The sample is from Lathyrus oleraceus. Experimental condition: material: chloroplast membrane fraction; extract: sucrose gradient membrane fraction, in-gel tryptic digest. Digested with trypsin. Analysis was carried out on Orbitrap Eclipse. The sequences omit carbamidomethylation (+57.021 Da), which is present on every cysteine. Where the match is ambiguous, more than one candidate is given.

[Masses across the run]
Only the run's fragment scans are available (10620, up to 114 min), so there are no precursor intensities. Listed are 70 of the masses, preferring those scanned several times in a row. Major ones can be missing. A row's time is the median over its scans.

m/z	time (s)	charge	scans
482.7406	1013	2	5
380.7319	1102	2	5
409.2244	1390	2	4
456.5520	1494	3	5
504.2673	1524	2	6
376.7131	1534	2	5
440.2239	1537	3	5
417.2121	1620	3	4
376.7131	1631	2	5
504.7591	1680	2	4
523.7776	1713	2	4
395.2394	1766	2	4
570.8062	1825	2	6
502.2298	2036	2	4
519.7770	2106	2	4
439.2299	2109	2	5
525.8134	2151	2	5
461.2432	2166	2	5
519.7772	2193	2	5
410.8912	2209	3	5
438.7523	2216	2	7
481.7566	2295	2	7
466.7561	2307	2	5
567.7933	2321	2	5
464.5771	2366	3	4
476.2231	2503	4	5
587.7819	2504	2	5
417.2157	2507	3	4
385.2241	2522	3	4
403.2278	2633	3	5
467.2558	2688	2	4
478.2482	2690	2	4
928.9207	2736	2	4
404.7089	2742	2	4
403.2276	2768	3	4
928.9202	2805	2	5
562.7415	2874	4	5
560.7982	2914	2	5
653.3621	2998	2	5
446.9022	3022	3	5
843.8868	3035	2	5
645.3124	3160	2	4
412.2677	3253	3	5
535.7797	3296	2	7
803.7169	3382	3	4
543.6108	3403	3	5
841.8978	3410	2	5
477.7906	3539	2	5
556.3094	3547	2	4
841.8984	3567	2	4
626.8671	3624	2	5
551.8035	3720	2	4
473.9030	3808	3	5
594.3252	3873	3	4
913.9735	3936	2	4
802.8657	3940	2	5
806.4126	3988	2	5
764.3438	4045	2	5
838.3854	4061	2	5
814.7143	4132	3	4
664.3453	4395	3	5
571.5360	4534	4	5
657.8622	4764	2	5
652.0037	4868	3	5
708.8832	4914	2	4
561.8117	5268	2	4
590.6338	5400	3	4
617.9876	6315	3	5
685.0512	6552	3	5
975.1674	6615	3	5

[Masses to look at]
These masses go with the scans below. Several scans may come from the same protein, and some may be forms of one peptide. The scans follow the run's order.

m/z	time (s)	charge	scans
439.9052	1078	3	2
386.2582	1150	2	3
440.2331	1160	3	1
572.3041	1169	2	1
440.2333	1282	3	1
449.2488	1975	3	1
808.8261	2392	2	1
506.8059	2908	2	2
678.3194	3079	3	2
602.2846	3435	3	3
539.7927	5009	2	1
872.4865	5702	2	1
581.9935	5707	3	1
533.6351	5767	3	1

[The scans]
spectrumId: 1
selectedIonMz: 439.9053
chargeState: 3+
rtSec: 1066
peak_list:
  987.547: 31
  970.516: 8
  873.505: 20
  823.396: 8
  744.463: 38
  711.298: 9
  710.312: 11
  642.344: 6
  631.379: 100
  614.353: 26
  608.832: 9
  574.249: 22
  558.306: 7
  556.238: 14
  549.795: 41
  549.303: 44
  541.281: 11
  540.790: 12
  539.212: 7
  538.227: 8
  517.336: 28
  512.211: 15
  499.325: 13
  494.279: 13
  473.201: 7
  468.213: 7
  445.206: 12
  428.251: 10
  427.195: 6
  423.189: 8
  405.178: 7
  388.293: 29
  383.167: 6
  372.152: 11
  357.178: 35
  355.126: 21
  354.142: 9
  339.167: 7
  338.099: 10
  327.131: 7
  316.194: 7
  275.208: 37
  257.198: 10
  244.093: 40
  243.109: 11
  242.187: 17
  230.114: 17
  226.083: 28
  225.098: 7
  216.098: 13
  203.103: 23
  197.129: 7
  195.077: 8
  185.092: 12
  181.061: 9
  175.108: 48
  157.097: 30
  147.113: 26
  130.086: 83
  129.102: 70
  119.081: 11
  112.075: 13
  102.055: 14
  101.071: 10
Peak assignments:
147.113 y1+ +K
275.208 y2+ +K
388.293 y3+ +L
517.336 y4+ +E
631.379 y5+ +N
316.194 y5++
744.463 y6+ +I
873.505 y7+ +E
987.547 y8+ +N
494.279 y8++
558.306 y9++ +Q
608.832 y10++ +T
203.103 b2+ +TT
445.206 b4+ +QN
574.249 b5+ +E
129.102 y1-H2O+
130.086 y1-NH3+
257.198 y2-H2O+
499.325 y4-H2O+
614.353 y5-NH3+
428.251 y7-H2O++
970.516 y8-NH3+
549.303 y9-H2O++
549.795 y9-NH3++
185.092 b2-H2O+
427.195 b4-H2O+
556.238 b5-H2O+
175.108 a2+
216.098 int. NE-CO
226.083 int. NE-H2O
230.114 int. TQ
242.187 int. LK
243.109 int. QN
244.093 int. NE
339.167 int. NEI-H2O
354.142 int. QNE-H2O
357.178 int. NEI
372.152 int. QNE
473.201 int. TQNE
101.071 imm Q
102.055 imm E
Likeliest peptide: TTQNEINELKK
Probability: 0.99

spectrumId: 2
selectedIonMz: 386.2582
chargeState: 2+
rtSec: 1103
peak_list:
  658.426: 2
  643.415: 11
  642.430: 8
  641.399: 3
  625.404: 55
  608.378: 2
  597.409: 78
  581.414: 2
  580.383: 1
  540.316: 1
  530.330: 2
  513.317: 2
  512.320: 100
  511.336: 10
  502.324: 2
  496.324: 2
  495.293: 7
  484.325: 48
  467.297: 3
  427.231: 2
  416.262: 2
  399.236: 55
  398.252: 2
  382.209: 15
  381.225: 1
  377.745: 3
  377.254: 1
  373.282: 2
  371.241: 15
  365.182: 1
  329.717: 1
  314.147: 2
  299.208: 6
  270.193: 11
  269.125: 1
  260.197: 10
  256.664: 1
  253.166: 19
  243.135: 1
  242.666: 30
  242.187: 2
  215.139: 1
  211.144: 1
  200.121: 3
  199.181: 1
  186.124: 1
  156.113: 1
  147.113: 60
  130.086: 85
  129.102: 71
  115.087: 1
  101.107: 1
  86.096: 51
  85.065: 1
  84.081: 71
Peak assignments: no ion series assigned
Likeliest peptide: unknown

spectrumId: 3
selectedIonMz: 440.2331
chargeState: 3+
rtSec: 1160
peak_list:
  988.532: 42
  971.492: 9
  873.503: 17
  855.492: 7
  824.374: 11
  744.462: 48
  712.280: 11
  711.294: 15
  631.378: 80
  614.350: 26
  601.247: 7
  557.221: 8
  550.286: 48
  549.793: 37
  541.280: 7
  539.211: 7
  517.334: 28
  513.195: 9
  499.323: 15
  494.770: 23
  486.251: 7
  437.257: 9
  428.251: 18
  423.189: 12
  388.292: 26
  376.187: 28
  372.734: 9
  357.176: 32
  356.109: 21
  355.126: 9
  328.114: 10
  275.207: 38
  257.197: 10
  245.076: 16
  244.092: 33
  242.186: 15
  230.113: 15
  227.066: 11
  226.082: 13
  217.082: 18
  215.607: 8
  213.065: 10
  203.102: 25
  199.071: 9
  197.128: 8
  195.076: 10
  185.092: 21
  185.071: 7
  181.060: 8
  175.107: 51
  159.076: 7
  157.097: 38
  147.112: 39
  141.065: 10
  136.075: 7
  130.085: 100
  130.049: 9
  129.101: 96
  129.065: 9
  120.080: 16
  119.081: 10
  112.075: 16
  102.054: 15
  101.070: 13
Relative to scan 1, the neutral mass is about 0.98 Da heavier. The peaks in common include that scan's b2+, y1+, y2+, y3+, y4+, y5+, y6+ and y7+. Moved by the same mass, divided by the ion's charge: that scan's y8+ to 988.532, y8++ to 494.770.
Peak assignments:
147.112 y1+ +K
275.207 y2+ +K
388.292 y3+ +L
517.334 y4+ +E
631.378 y5+ +N
744.462 y6+ +I
372.734 y6++
873.503 y7+ +E
437.257 y7++
988.532 y8+ +N(+0.98)
494.770 y8++
203.102 b2+ +TT
129.101 y1-H2O+
130.085 y1-NH3+
257.197 y2-H2O+
499.323 y4-H2O+
614.350 y5-NH3+
855.492 y7-H2O+
428.251 y7-H2O++
486.251 y8-NH3++
549.793 y9-H2O++
550.286 y9-NH3++
185.092 b2-H2O+
557.221 b5-H2O+
175.107 a2+
217.082 int. N(+0.98)E-CO
227.066 int. N(+0.98)E-H2O
230.113 int. TQ
242.186 int. LK
244.092 int. QN(+0.98)
245.076 int. N(+0.98)E
357.176 int. EIN
101.070 imm Q
102.054 imm E
Likeliest peptide: TTQN(+0.98)EINELKK
Probability: 0.99

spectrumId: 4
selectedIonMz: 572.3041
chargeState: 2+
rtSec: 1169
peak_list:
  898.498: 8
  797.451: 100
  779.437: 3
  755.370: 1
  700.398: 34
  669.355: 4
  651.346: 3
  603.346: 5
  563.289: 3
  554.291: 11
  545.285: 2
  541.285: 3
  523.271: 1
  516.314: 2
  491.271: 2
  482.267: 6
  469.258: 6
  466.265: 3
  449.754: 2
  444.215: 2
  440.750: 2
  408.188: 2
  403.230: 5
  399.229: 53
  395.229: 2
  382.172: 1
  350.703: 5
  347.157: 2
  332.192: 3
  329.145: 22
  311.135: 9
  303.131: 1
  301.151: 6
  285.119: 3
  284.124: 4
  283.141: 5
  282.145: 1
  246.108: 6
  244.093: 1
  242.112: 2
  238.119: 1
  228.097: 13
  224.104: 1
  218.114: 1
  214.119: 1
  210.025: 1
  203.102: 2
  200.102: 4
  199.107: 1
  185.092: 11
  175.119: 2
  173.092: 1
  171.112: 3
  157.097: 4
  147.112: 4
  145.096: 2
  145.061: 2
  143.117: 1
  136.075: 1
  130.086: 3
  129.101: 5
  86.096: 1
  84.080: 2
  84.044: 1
Peak assignments:
147.112 y1+ +K
332.192 y3+ +GQ
403.230 y4+ +A
516.314 y5+ +I
603.346 y6+ +S
700.398 y7+ +P
350.703 y7++
797.451 y8+ +P
399.229 y8++
898.498 y9+ +T
449.754 y9++
145.061 b2+ +SG
246.108 b3+ +T
347.157 b4+ +T
129.101 y1-H2O+
130.086 y1-NH3+
779.437 y8-H2O+
440.750 y9-H2O++
491.271 y10-H2O++
228.097 b3-H2O+
329.145 b4-H2O+
218.114 a3+
157.097 int. PS-CO
171.112 int. TP-CO
185.092 int. PS
199.107 int. TP
203.102 int. TT
282.145 int. PPS
395.229 int. PPSI
466.265 int. PPSIA
554.291 int. PSIAGQ
84.044 imm Q-NH3
84.080 imm K-NH3
86.096 imm L/I
Likeliest peptide: SGTTPPSIAGQK
Probability: 0.99

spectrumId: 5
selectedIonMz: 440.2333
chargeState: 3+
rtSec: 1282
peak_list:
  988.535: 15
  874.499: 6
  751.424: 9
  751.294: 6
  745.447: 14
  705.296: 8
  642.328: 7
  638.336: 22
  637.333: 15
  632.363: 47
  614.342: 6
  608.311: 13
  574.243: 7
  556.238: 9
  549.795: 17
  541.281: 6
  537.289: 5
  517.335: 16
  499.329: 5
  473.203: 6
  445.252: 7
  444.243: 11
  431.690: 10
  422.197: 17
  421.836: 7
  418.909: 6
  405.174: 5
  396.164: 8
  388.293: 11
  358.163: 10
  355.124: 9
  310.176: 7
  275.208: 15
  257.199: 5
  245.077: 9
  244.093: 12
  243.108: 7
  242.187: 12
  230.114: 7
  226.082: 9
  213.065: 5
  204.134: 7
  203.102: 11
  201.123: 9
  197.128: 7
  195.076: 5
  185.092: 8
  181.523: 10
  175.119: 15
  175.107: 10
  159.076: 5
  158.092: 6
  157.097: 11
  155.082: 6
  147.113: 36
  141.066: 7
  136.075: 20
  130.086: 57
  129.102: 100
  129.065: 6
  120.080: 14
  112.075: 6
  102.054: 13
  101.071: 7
Same precursor as scan 3, but 2 min later. A modification may sit on another residue here, which would move the fragments between the two sites. The peaks in common include scan 3's b2+, y1+, y2+, y3+, y4+ and y8+.
Peak assignments:
147.113 y1+ +K
275.208 y2+ +K
388.293 y3+ +L
517.335 y4+ +E
632.363 y5+ +N(+0.98)
745.447 y6+ +I
874.499 y7+ +E
988.535 y8+ +N
203.102 b2+ +TT
574.243 b5+ +QNE
129.102 y1-H2O+
130.086 y1-NH3+
257.199 y2-H2O+
499.329 y4-H2O+
549.795 y9-H2O++
185.092 b2-H2O+
556.238 b5-H2O+
175.107 a2+
358.163 int. EIN(+0.98)
473.203 int. TQNE
101.071 imm Q
102.054 imm E
Likeliest peptide: TTQNEIN(+0.98)ELKK
Probability: 0.99

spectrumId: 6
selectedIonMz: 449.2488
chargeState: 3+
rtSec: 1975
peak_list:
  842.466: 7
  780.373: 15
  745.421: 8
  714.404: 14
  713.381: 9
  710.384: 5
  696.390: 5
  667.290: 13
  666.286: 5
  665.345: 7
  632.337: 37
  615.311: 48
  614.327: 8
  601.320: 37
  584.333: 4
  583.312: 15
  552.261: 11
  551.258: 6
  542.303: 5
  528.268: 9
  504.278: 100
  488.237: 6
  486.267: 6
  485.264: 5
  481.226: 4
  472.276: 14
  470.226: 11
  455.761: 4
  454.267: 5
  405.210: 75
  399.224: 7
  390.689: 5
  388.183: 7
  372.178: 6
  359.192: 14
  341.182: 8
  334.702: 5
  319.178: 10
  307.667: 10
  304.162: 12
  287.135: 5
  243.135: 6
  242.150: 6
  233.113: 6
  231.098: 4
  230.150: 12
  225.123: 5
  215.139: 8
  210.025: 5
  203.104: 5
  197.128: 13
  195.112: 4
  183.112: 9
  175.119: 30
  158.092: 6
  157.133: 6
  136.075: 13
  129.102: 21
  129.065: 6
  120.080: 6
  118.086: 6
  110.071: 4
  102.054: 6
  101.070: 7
Peak assignments:
175.119 y1+ +R
304.162 y2+ +E
405.210 y3+ +T
504.278 y4+ +V
632.337 y5+ +Q
745.421 y6+ +L
230.150 b2+ +TK
359.192 b3+ +E
472.276 b4+ +I
601.320 b5+ +E
714.404 b6+ +L
842.466 b7+ +Q
158.092 y1-NH3+
287.135 y2-NH3+
388.183 y3-NH3+
486.267 y4-H2O+
614.327 y5-H2O+
615.311 y5-NH3+
307.667 y5-H2O++
341.182 b3-H2O+
454.267 b4-H2O+
583.312 b5-H2O+
696.390 b6-H2O+
203.104 int. TE-CO
215.139 int. EI-CO
225.123 int. EI-H2O
231.098 int. TE
242.150 int. LQ
243.135 int. EI
372.178 int. EIE
485.264 int. EIEL
101.070 imm Q
102.054 imm E
Likeliest peptide: TKEIELQVTER
Probability: 0.99

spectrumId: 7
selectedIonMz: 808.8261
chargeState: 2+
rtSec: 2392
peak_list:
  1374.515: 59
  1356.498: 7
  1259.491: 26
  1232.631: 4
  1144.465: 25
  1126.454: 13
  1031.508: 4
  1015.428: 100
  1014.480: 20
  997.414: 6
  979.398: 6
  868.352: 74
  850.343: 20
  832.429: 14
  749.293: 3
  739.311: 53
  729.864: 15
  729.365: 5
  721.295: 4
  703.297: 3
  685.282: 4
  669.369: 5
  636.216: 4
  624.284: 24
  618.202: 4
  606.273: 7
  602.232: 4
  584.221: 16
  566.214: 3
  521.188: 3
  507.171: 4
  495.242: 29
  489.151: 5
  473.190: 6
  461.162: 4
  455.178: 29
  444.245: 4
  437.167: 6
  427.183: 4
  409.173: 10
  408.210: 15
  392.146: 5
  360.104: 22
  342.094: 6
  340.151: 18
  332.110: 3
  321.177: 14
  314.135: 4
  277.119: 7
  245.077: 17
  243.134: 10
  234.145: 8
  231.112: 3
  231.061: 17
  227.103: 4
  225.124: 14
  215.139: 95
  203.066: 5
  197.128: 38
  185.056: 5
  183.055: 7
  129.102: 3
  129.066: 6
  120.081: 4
Peak assignments:
234.145 y2+ +SK
321.177 y3+ +S
408.210 y4+ +S
495.242 y5+ +S
624.284 y6+ +E
739.311 y7+ +D
868.352 y8+ +E
1015.428 y9+ +F
1144.465 y10+ +E
1259.491 y11+ +D
1374.515 y12+ +D
243.134 b2+ +EI
473.190 b4+ +DD
602.232 b5+ +E
749.293 b6+ +F
129.102 y1-H2O+
606.273 y6-H2O+
721.295 y7-H2O+
850.343 y8-H2O+
997.414 y9-H2O+
1126.454 y10-H2O+
1356.498 y12-H2O+
225.124 b2-H2O+
340.151 b3-H2O+
455.178 b4-H2O+
584.221 b5-H2O+
215.139 a2+
203.066 int. DD-CO
231.061 int. DD
245.077 int. DE
277.119 int. EF
332.110 int. DES
342.094 int. DDE-H2O
360.104 int. DDE
392.146 int. DEF
507.171 int. DDEF
521.188 int. DEFE
120.081 imm F
Likeliest peptide: EIDDEFEDESSSSK
Probability: 0.99

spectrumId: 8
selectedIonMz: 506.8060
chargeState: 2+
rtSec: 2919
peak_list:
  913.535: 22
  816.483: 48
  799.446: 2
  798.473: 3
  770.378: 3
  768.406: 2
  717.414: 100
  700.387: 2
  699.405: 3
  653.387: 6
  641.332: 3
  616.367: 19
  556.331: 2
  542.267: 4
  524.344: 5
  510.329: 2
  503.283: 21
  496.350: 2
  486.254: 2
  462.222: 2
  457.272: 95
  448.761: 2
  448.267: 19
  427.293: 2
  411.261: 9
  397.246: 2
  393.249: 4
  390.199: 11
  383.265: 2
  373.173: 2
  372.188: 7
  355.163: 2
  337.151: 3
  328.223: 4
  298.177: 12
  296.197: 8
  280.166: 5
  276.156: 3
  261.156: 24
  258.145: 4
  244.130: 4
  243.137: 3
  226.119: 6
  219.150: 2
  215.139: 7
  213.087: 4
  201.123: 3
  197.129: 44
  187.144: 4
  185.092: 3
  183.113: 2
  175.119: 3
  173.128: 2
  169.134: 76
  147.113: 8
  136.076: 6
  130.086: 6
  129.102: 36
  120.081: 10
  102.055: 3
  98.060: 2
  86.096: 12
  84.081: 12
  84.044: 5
Peak assignments:
147.113 y1+ +K
261.156 y2+ +N
390.199 y3+ +E
503.283 y4+ +L
616.367 y5+ +L
717.414 y6+ +T
816.483 y7+ +V
913.535 y8+ +P
457.272 y8++
197.129 b2+ +VP
296.197 b3+ +V
397.246 b4+ +T
510.329 b5+ +L
129.102 y1-H2O+
130.086 y1-NH3+
244.130 y2-NH3+
372.188 y3-H2O+
373.173 y3-NH3+
486.254 y4-NH3+
243.137 y4-H2O++
699.405 y6-H2O+
700.387 y6-NH3+
798.473 y7-H2O+
448.267 y8-H2O++
448.761 y8-NH3++
169.134 a2+
173.128 int. VT-CO
183.113 int. VT-H2O
187.144 int. TL-CO
201.123 int. VT
215.139 int. TL
280.166 int. PVT-H2O
298.177 int. PVT
328.223 int. TLL
411.261 int. PVTL
427.293 int. VTLL
524.344 int. PVTLL
653.387 int. PVTLLE
84.044 imm E-H2O
84.081 imm K-NH3
86.096 imm L/I
102.055 imm E
Likeliest peptide: VPVTLLENK
Probability: 0.99

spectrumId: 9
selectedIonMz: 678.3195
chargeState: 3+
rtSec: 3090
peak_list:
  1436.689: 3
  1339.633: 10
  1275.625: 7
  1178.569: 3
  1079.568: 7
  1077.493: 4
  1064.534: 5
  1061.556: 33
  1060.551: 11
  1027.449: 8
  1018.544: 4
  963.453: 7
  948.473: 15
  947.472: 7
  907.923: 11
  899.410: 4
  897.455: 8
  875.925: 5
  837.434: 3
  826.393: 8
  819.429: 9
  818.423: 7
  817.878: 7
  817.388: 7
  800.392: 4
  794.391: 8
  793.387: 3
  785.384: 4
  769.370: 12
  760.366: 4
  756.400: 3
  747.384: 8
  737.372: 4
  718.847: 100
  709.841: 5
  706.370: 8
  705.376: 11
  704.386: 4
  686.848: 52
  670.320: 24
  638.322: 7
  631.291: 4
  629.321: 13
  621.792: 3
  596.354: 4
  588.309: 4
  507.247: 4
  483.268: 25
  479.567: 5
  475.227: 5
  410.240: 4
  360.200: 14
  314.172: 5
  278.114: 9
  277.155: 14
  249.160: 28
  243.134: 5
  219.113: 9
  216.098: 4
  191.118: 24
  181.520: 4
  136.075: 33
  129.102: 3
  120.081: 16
Peak assignments:
360.200 y3+ +QGR
475.227 y4+ +D
588.309 y5+ +I
1027.449 y8+ +YEM(+15.99)
621.792 y10++ +SK
1339.633 y11+ +P
670.320 y11++
1436.689 y12+ +P
718.847 y12++
769.370 y13++ +T
826.393 y14++ +N
907.923 y15++ +Y
219.113 b2+ +AF
800.392 y7-CH4SO+
963.453 y8-CH4SO+
638.322 y11-CH4SO++
686.848 y12-CH4SO++
709.841 y12-H2O++
737.372 y13-CH4SO++
760.366 y13-H2O++
794.391 y14-CH4SO++
817.388 y14-H2O++
817.878 y14-NH3++
875.925 y15-CH4SO++
899.410 y15-NH3++
191.118 a2+
216.098 int. NT
278.114 int. YN
410.240 int. PPSK
120.081 imm F
136.075 imm Y
Likeliest peptide: AFYNTPPSKYEM(+15.99)IDQGR
Probability: 0.99

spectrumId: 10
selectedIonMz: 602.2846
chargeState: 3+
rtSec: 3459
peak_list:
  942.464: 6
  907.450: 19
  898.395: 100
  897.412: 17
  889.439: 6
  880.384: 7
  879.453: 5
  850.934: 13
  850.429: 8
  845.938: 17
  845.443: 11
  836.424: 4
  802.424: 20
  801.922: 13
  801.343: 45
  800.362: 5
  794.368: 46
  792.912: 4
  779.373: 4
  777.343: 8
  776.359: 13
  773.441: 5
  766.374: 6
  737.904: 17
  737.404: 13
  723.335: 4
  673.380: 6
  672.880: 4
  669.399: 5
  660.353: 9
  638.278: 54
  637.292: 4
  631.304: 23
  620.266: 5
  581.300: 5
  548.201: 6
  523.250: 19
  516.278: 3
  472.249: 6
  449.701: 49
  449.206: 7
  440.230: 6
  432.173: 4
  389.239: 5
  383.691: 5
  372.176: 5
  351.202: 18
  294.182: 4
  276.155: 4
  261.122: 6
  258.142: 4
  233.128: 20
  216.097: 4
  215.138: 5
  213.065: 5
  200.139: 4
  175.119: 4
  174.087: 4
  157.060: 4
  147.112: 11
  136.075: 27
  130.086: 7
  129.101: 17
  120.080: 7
Peak assignments: no ion series assigned
Likeliest peptide: no confident match

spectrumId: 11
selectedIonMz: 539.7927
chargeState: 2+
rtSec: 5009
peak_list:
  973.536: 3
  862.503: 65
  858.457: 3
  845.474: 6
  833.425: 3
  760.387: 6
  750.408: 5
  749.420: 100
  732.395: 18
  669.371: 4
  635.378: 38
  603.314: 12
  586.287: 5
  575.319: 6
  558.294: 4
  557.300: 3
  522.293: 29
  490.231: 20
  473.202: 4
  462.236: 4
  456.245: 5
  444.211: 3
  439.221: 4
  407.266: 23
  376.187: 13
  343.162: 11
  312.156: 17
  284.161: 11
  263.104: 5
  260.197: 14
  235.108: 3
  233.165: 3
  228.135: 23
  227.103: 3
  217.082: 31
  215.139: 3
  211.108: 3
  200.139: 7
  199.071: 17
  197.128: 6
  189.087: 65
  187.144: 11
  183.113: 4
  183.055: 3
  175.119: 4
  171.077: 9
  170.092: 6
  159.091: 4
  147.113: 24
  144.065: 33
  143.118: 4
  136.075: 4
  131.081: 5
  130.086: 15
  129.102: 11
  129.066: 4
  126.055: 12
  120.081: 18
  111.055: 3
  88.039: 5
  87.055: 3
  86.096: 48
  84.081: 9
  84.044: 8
Peak assignments:
147.113 y1+ +K
260.197 y2+ +I
407.266 y3+ +F
522.293 y4+ +D
635.378 y5+ +L
749.420 y6+ +N
862.503 y7+ +L
217.082 b2+ +DT
444.211 b4+ +LN
129.102 y1-H2O+
130.086 y1-NH3+
732.395 y6-NH3+
845.474 y7-NH3+
199.071 b2-H2O+
312.156 b3-H2O+
88.039 a1+
189.087 a2+
187.144 int. TL-CO
197.128 int. TL-H2O
200.139 int. LN-CO
215.139 int. TL
228.135 int. LN
235.108 int. DF-CO
263.104 int. DF
343.162 int. NLD
376.187 int. LDF
456.245 int. LNLD
490.231 int. NLDF
84.081 imm K-NH3
86.096 imm L/I
87.055 imm N
120.081 imm F
Likeliest peptide: DTLNLDFIK
Probability: 0.99

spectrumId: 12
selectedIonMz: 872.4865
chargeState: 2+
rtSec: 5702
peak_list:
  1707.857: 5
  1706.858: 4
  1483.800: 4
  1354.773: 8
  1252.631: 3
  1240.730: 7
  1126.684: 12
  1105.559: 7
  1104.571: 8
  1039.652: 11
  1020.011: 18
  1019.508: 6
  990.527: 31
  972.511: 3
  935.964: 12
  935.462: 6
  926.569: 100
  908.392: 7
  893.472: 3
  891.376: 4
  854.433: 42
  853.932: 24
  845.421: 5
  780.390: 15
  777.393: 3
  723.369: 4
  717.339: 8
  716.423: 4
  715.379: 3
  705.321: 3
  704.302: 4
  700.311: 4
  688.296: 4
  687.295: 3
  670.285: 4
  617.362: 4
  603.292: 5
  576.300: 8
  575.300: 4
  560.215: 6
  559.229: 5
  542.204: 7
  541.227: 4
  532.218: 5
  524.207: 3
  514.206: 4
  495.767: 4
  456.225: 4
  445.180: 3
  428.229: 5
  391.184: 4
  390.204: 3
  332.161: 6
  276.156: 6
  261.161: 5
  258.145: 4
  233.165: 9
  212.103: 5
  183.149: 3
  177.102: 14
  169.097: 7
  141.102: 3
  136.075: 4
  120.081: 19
Peak assignments:
617.362 y5+
716.423 y6+ +V
926.569 y8+ +PI
1039.652 y9+ +I
1126.684 y10+ +S
1240.730 y11+ +N
1354.773 y12+ +N
1483.800 y13+ +E
261.161 b2+ +FL
390.204 b3+ +E
705.321 b6+ +NNS
688.296 b6-NH3+
233.165 a2+
120.081 imm F
Likeliest peptide: FLENNSIPIVELTVR
Probability: 0.99
Looks chimeric with: GFGGSGNPAYPGGPFFNPLGFGKDEK, charge 3, m/z 872.08; its peaks: y2+ 276.156, y3+ 391.184, y5+ 576.300, y6+ 723.369, y7+ 780.390, y8+ 893.472, b10+ 908.392, y9+ 990.527, y10+ 1104.571, y16+ 1706.858

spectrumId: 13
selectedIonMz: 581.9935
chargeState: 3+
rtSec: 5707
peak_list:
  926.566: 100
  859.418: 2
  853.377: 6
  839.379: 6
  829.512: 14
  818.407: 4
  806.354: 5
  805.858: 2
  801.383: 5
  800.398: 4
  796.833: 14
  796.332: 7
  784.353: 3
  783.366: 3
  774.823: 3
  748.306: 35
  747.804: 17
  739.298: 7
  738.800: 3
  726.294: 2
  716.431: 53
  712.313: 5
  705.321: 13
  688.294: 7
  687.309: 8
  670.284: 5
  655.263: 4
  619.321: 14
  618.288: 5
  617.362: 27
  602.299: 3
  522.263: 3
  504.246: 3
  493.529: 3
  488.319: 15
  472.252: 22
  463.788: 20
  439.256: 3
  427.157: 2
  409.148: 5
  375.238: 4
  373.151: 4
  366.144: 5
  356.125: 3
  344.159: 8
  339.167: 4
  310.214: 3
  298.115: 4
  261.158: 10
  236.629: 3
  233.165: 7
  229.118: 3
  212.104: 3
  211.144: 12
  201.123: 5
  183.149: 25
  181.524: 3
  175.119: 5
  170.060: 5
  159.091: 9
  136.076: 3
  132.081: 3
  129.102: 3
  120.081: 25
Same neutral mass as scan 12, at another charge and at about the same time. Shared peaks include scan 12's b2+, b6+, y5+, y6+ and y8+.
Peak assignments:
175.119 y1+ +R
375.238 y3+ +TV
488.319 y4+ +L
617.362 y5+ +E
716.431 y6+ +V
829.512 y7+ +I
926.566 y8+ +P
463.788 y8++
261.158 b2+ +FL
504.246 b4+ +EN
618.288 b5+ +N
705.321 b6+ +S
818.407 b7+ +I
687.309 b6-H2O+
688.294 b6-NH3+
800.398 b7-H2O+
801.383 b7-NH3+
233.165 a2+
183.149 int. IP-CO
201.123 int. SI
211.144 int. IP
229.118 int. VE
310.214 int. PIV
439.256 int. PIVE
120.081 imm F
Likeliest peptide: FLENNSIPIVELTVR
Probability: 0.99

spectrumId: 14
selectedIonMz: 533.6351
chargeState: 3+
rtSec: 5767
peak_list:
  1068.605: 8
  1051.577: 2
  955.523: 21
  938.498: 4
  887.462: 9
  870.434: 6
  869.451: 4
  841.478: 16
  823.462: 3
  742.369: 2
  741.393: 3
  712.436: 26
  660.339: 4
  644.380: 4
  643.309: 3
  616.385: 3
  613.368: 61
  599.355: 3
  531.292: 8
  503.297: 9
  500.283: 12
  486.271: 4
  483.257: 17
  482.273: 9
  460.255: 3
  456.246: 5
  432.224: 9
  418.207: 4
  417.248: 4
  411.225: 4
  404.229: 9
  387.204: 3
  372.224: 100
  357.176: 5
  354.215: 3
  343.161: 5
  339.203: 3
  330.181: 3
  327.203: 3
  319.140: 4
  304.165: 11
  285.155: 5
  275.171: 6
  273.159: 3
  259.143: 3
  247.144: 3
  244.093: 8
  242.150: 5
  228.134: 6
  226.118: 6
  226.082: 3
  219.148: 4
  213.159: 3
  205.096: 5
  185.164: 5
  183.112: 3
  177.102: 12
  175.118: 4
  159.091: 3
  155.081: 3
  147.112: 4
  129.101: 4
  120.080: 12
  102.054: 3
Peak assignments:
147.112 y1+ +K
275.171 y3+ +GA
372.224 y4+ +P
500.283 y5+ +Q
613.368 y6+ +L
712.436 y7+ +V
841.478 y8+ +E
955.523 y9+ +N
1068.605 y10+ +L
228.134 b3+ +GGI
285.155 b4+ +G
432.224 b5+ +F
531.292 b6+ +V
644.380 b7+ +L
887.462 b9+ +NE
129.101 y1-H2O+
354.215 y4-H2O+
483.257 y5-NH3+
823.462 y8-H2O+
938.498 y9-NH3+
1051.577 y10-NH3+
741.393 b8-NH3+
869.451 b9-H2O+
870.434 b9-NH3+
404.229 a5+
503.297 a6+
616.385 a7+
155.081 int. PG
177.102 int. GF-CO
185.164 int. VL-CO
205.096 int. GF
213.159 int. VL
219.148 int. FV-CO
226.082 int. NE-H2O
226.118 int. QP
242.150 int. LQ
244.093 int. NE
247.144 int. FV
304.165 int. GFV
327.203 int. VLN
339.203 int. LQP
343.161 int. NEV
357.176 int. LNE
417.248 int. IGFV
456.246 int. VLNE
102.054 imm E
120.080 imm F
Likeliest peptide: GGIGFVLNEVLQPGAK
Probability: 0.99

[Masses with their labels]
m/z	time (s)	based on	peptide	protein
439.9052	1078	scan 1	TTQNEINELKK	Uncharacterized protein (A0A9D5AYX4)
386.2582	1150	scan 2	unlabelled	-
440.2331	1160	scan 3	TTQN(+0.98)EINELKK	Uncharacterized protein (A0A9D5AYX4)
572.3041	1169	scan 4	SGTTPPSIAGQK	Band 7 domain-containing protein (A0A9D5AEM3)
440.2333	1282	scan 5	TTQNEIN(+0.98)ELKK	Uncharacterized protein (A0A9D5AYX4)
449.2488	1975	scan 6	TKEIELQVTER	Chaperone protein ClpC, chloroplastic (P35100)
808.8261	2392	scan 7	EIDDEFEDESSSSK	Rieske domain-containing protein (A0A9D4VT61)
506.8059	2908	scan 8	VPVTLLENK	Photosynthetic NDH subunit of subcomplex B 2, chloroplastic (A0A9D4XZ08)
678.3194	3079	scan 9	AFYNTPPSKYEM(+15.99)IDQGR	Photosynthetic NDH subunit of subcomplex B 2, chloroplastic (A0A9D4XZ08)
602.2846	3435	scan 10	unlabelled	-
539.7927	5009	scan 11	DTLNLDFIK	PDZ domain-containing protein (A0A9D4VWN6)
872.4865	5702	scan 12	FLENNSIPIVELTVR	Photosynthetic NDH subunit of subcomplex B 2, chloroplastic (A0A9D4XZ08)
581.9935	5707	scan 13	FLENNSIPIVELTVR	Photosynthetic NDH subunit of subcomplex B 2, chloroplastic (A0A9D4XZ08)
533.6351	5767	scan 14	GGIGFVLNEVLQPGAK	Photosynthetic NDH subunit of subcomplex B 2, chloroplastic (A0A9D4XZ08)

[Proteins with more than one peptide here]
- Scans 8, 9, 12, 13 and 14: 4 peptides of Photosynthetic NDH subunit of subcomplex B 2, chloroplastic (KIW84_032995, A0A9D4XZ08). These scans cover residues 44-58, 105-120, 253-261 and 276-292 of its 355 residues.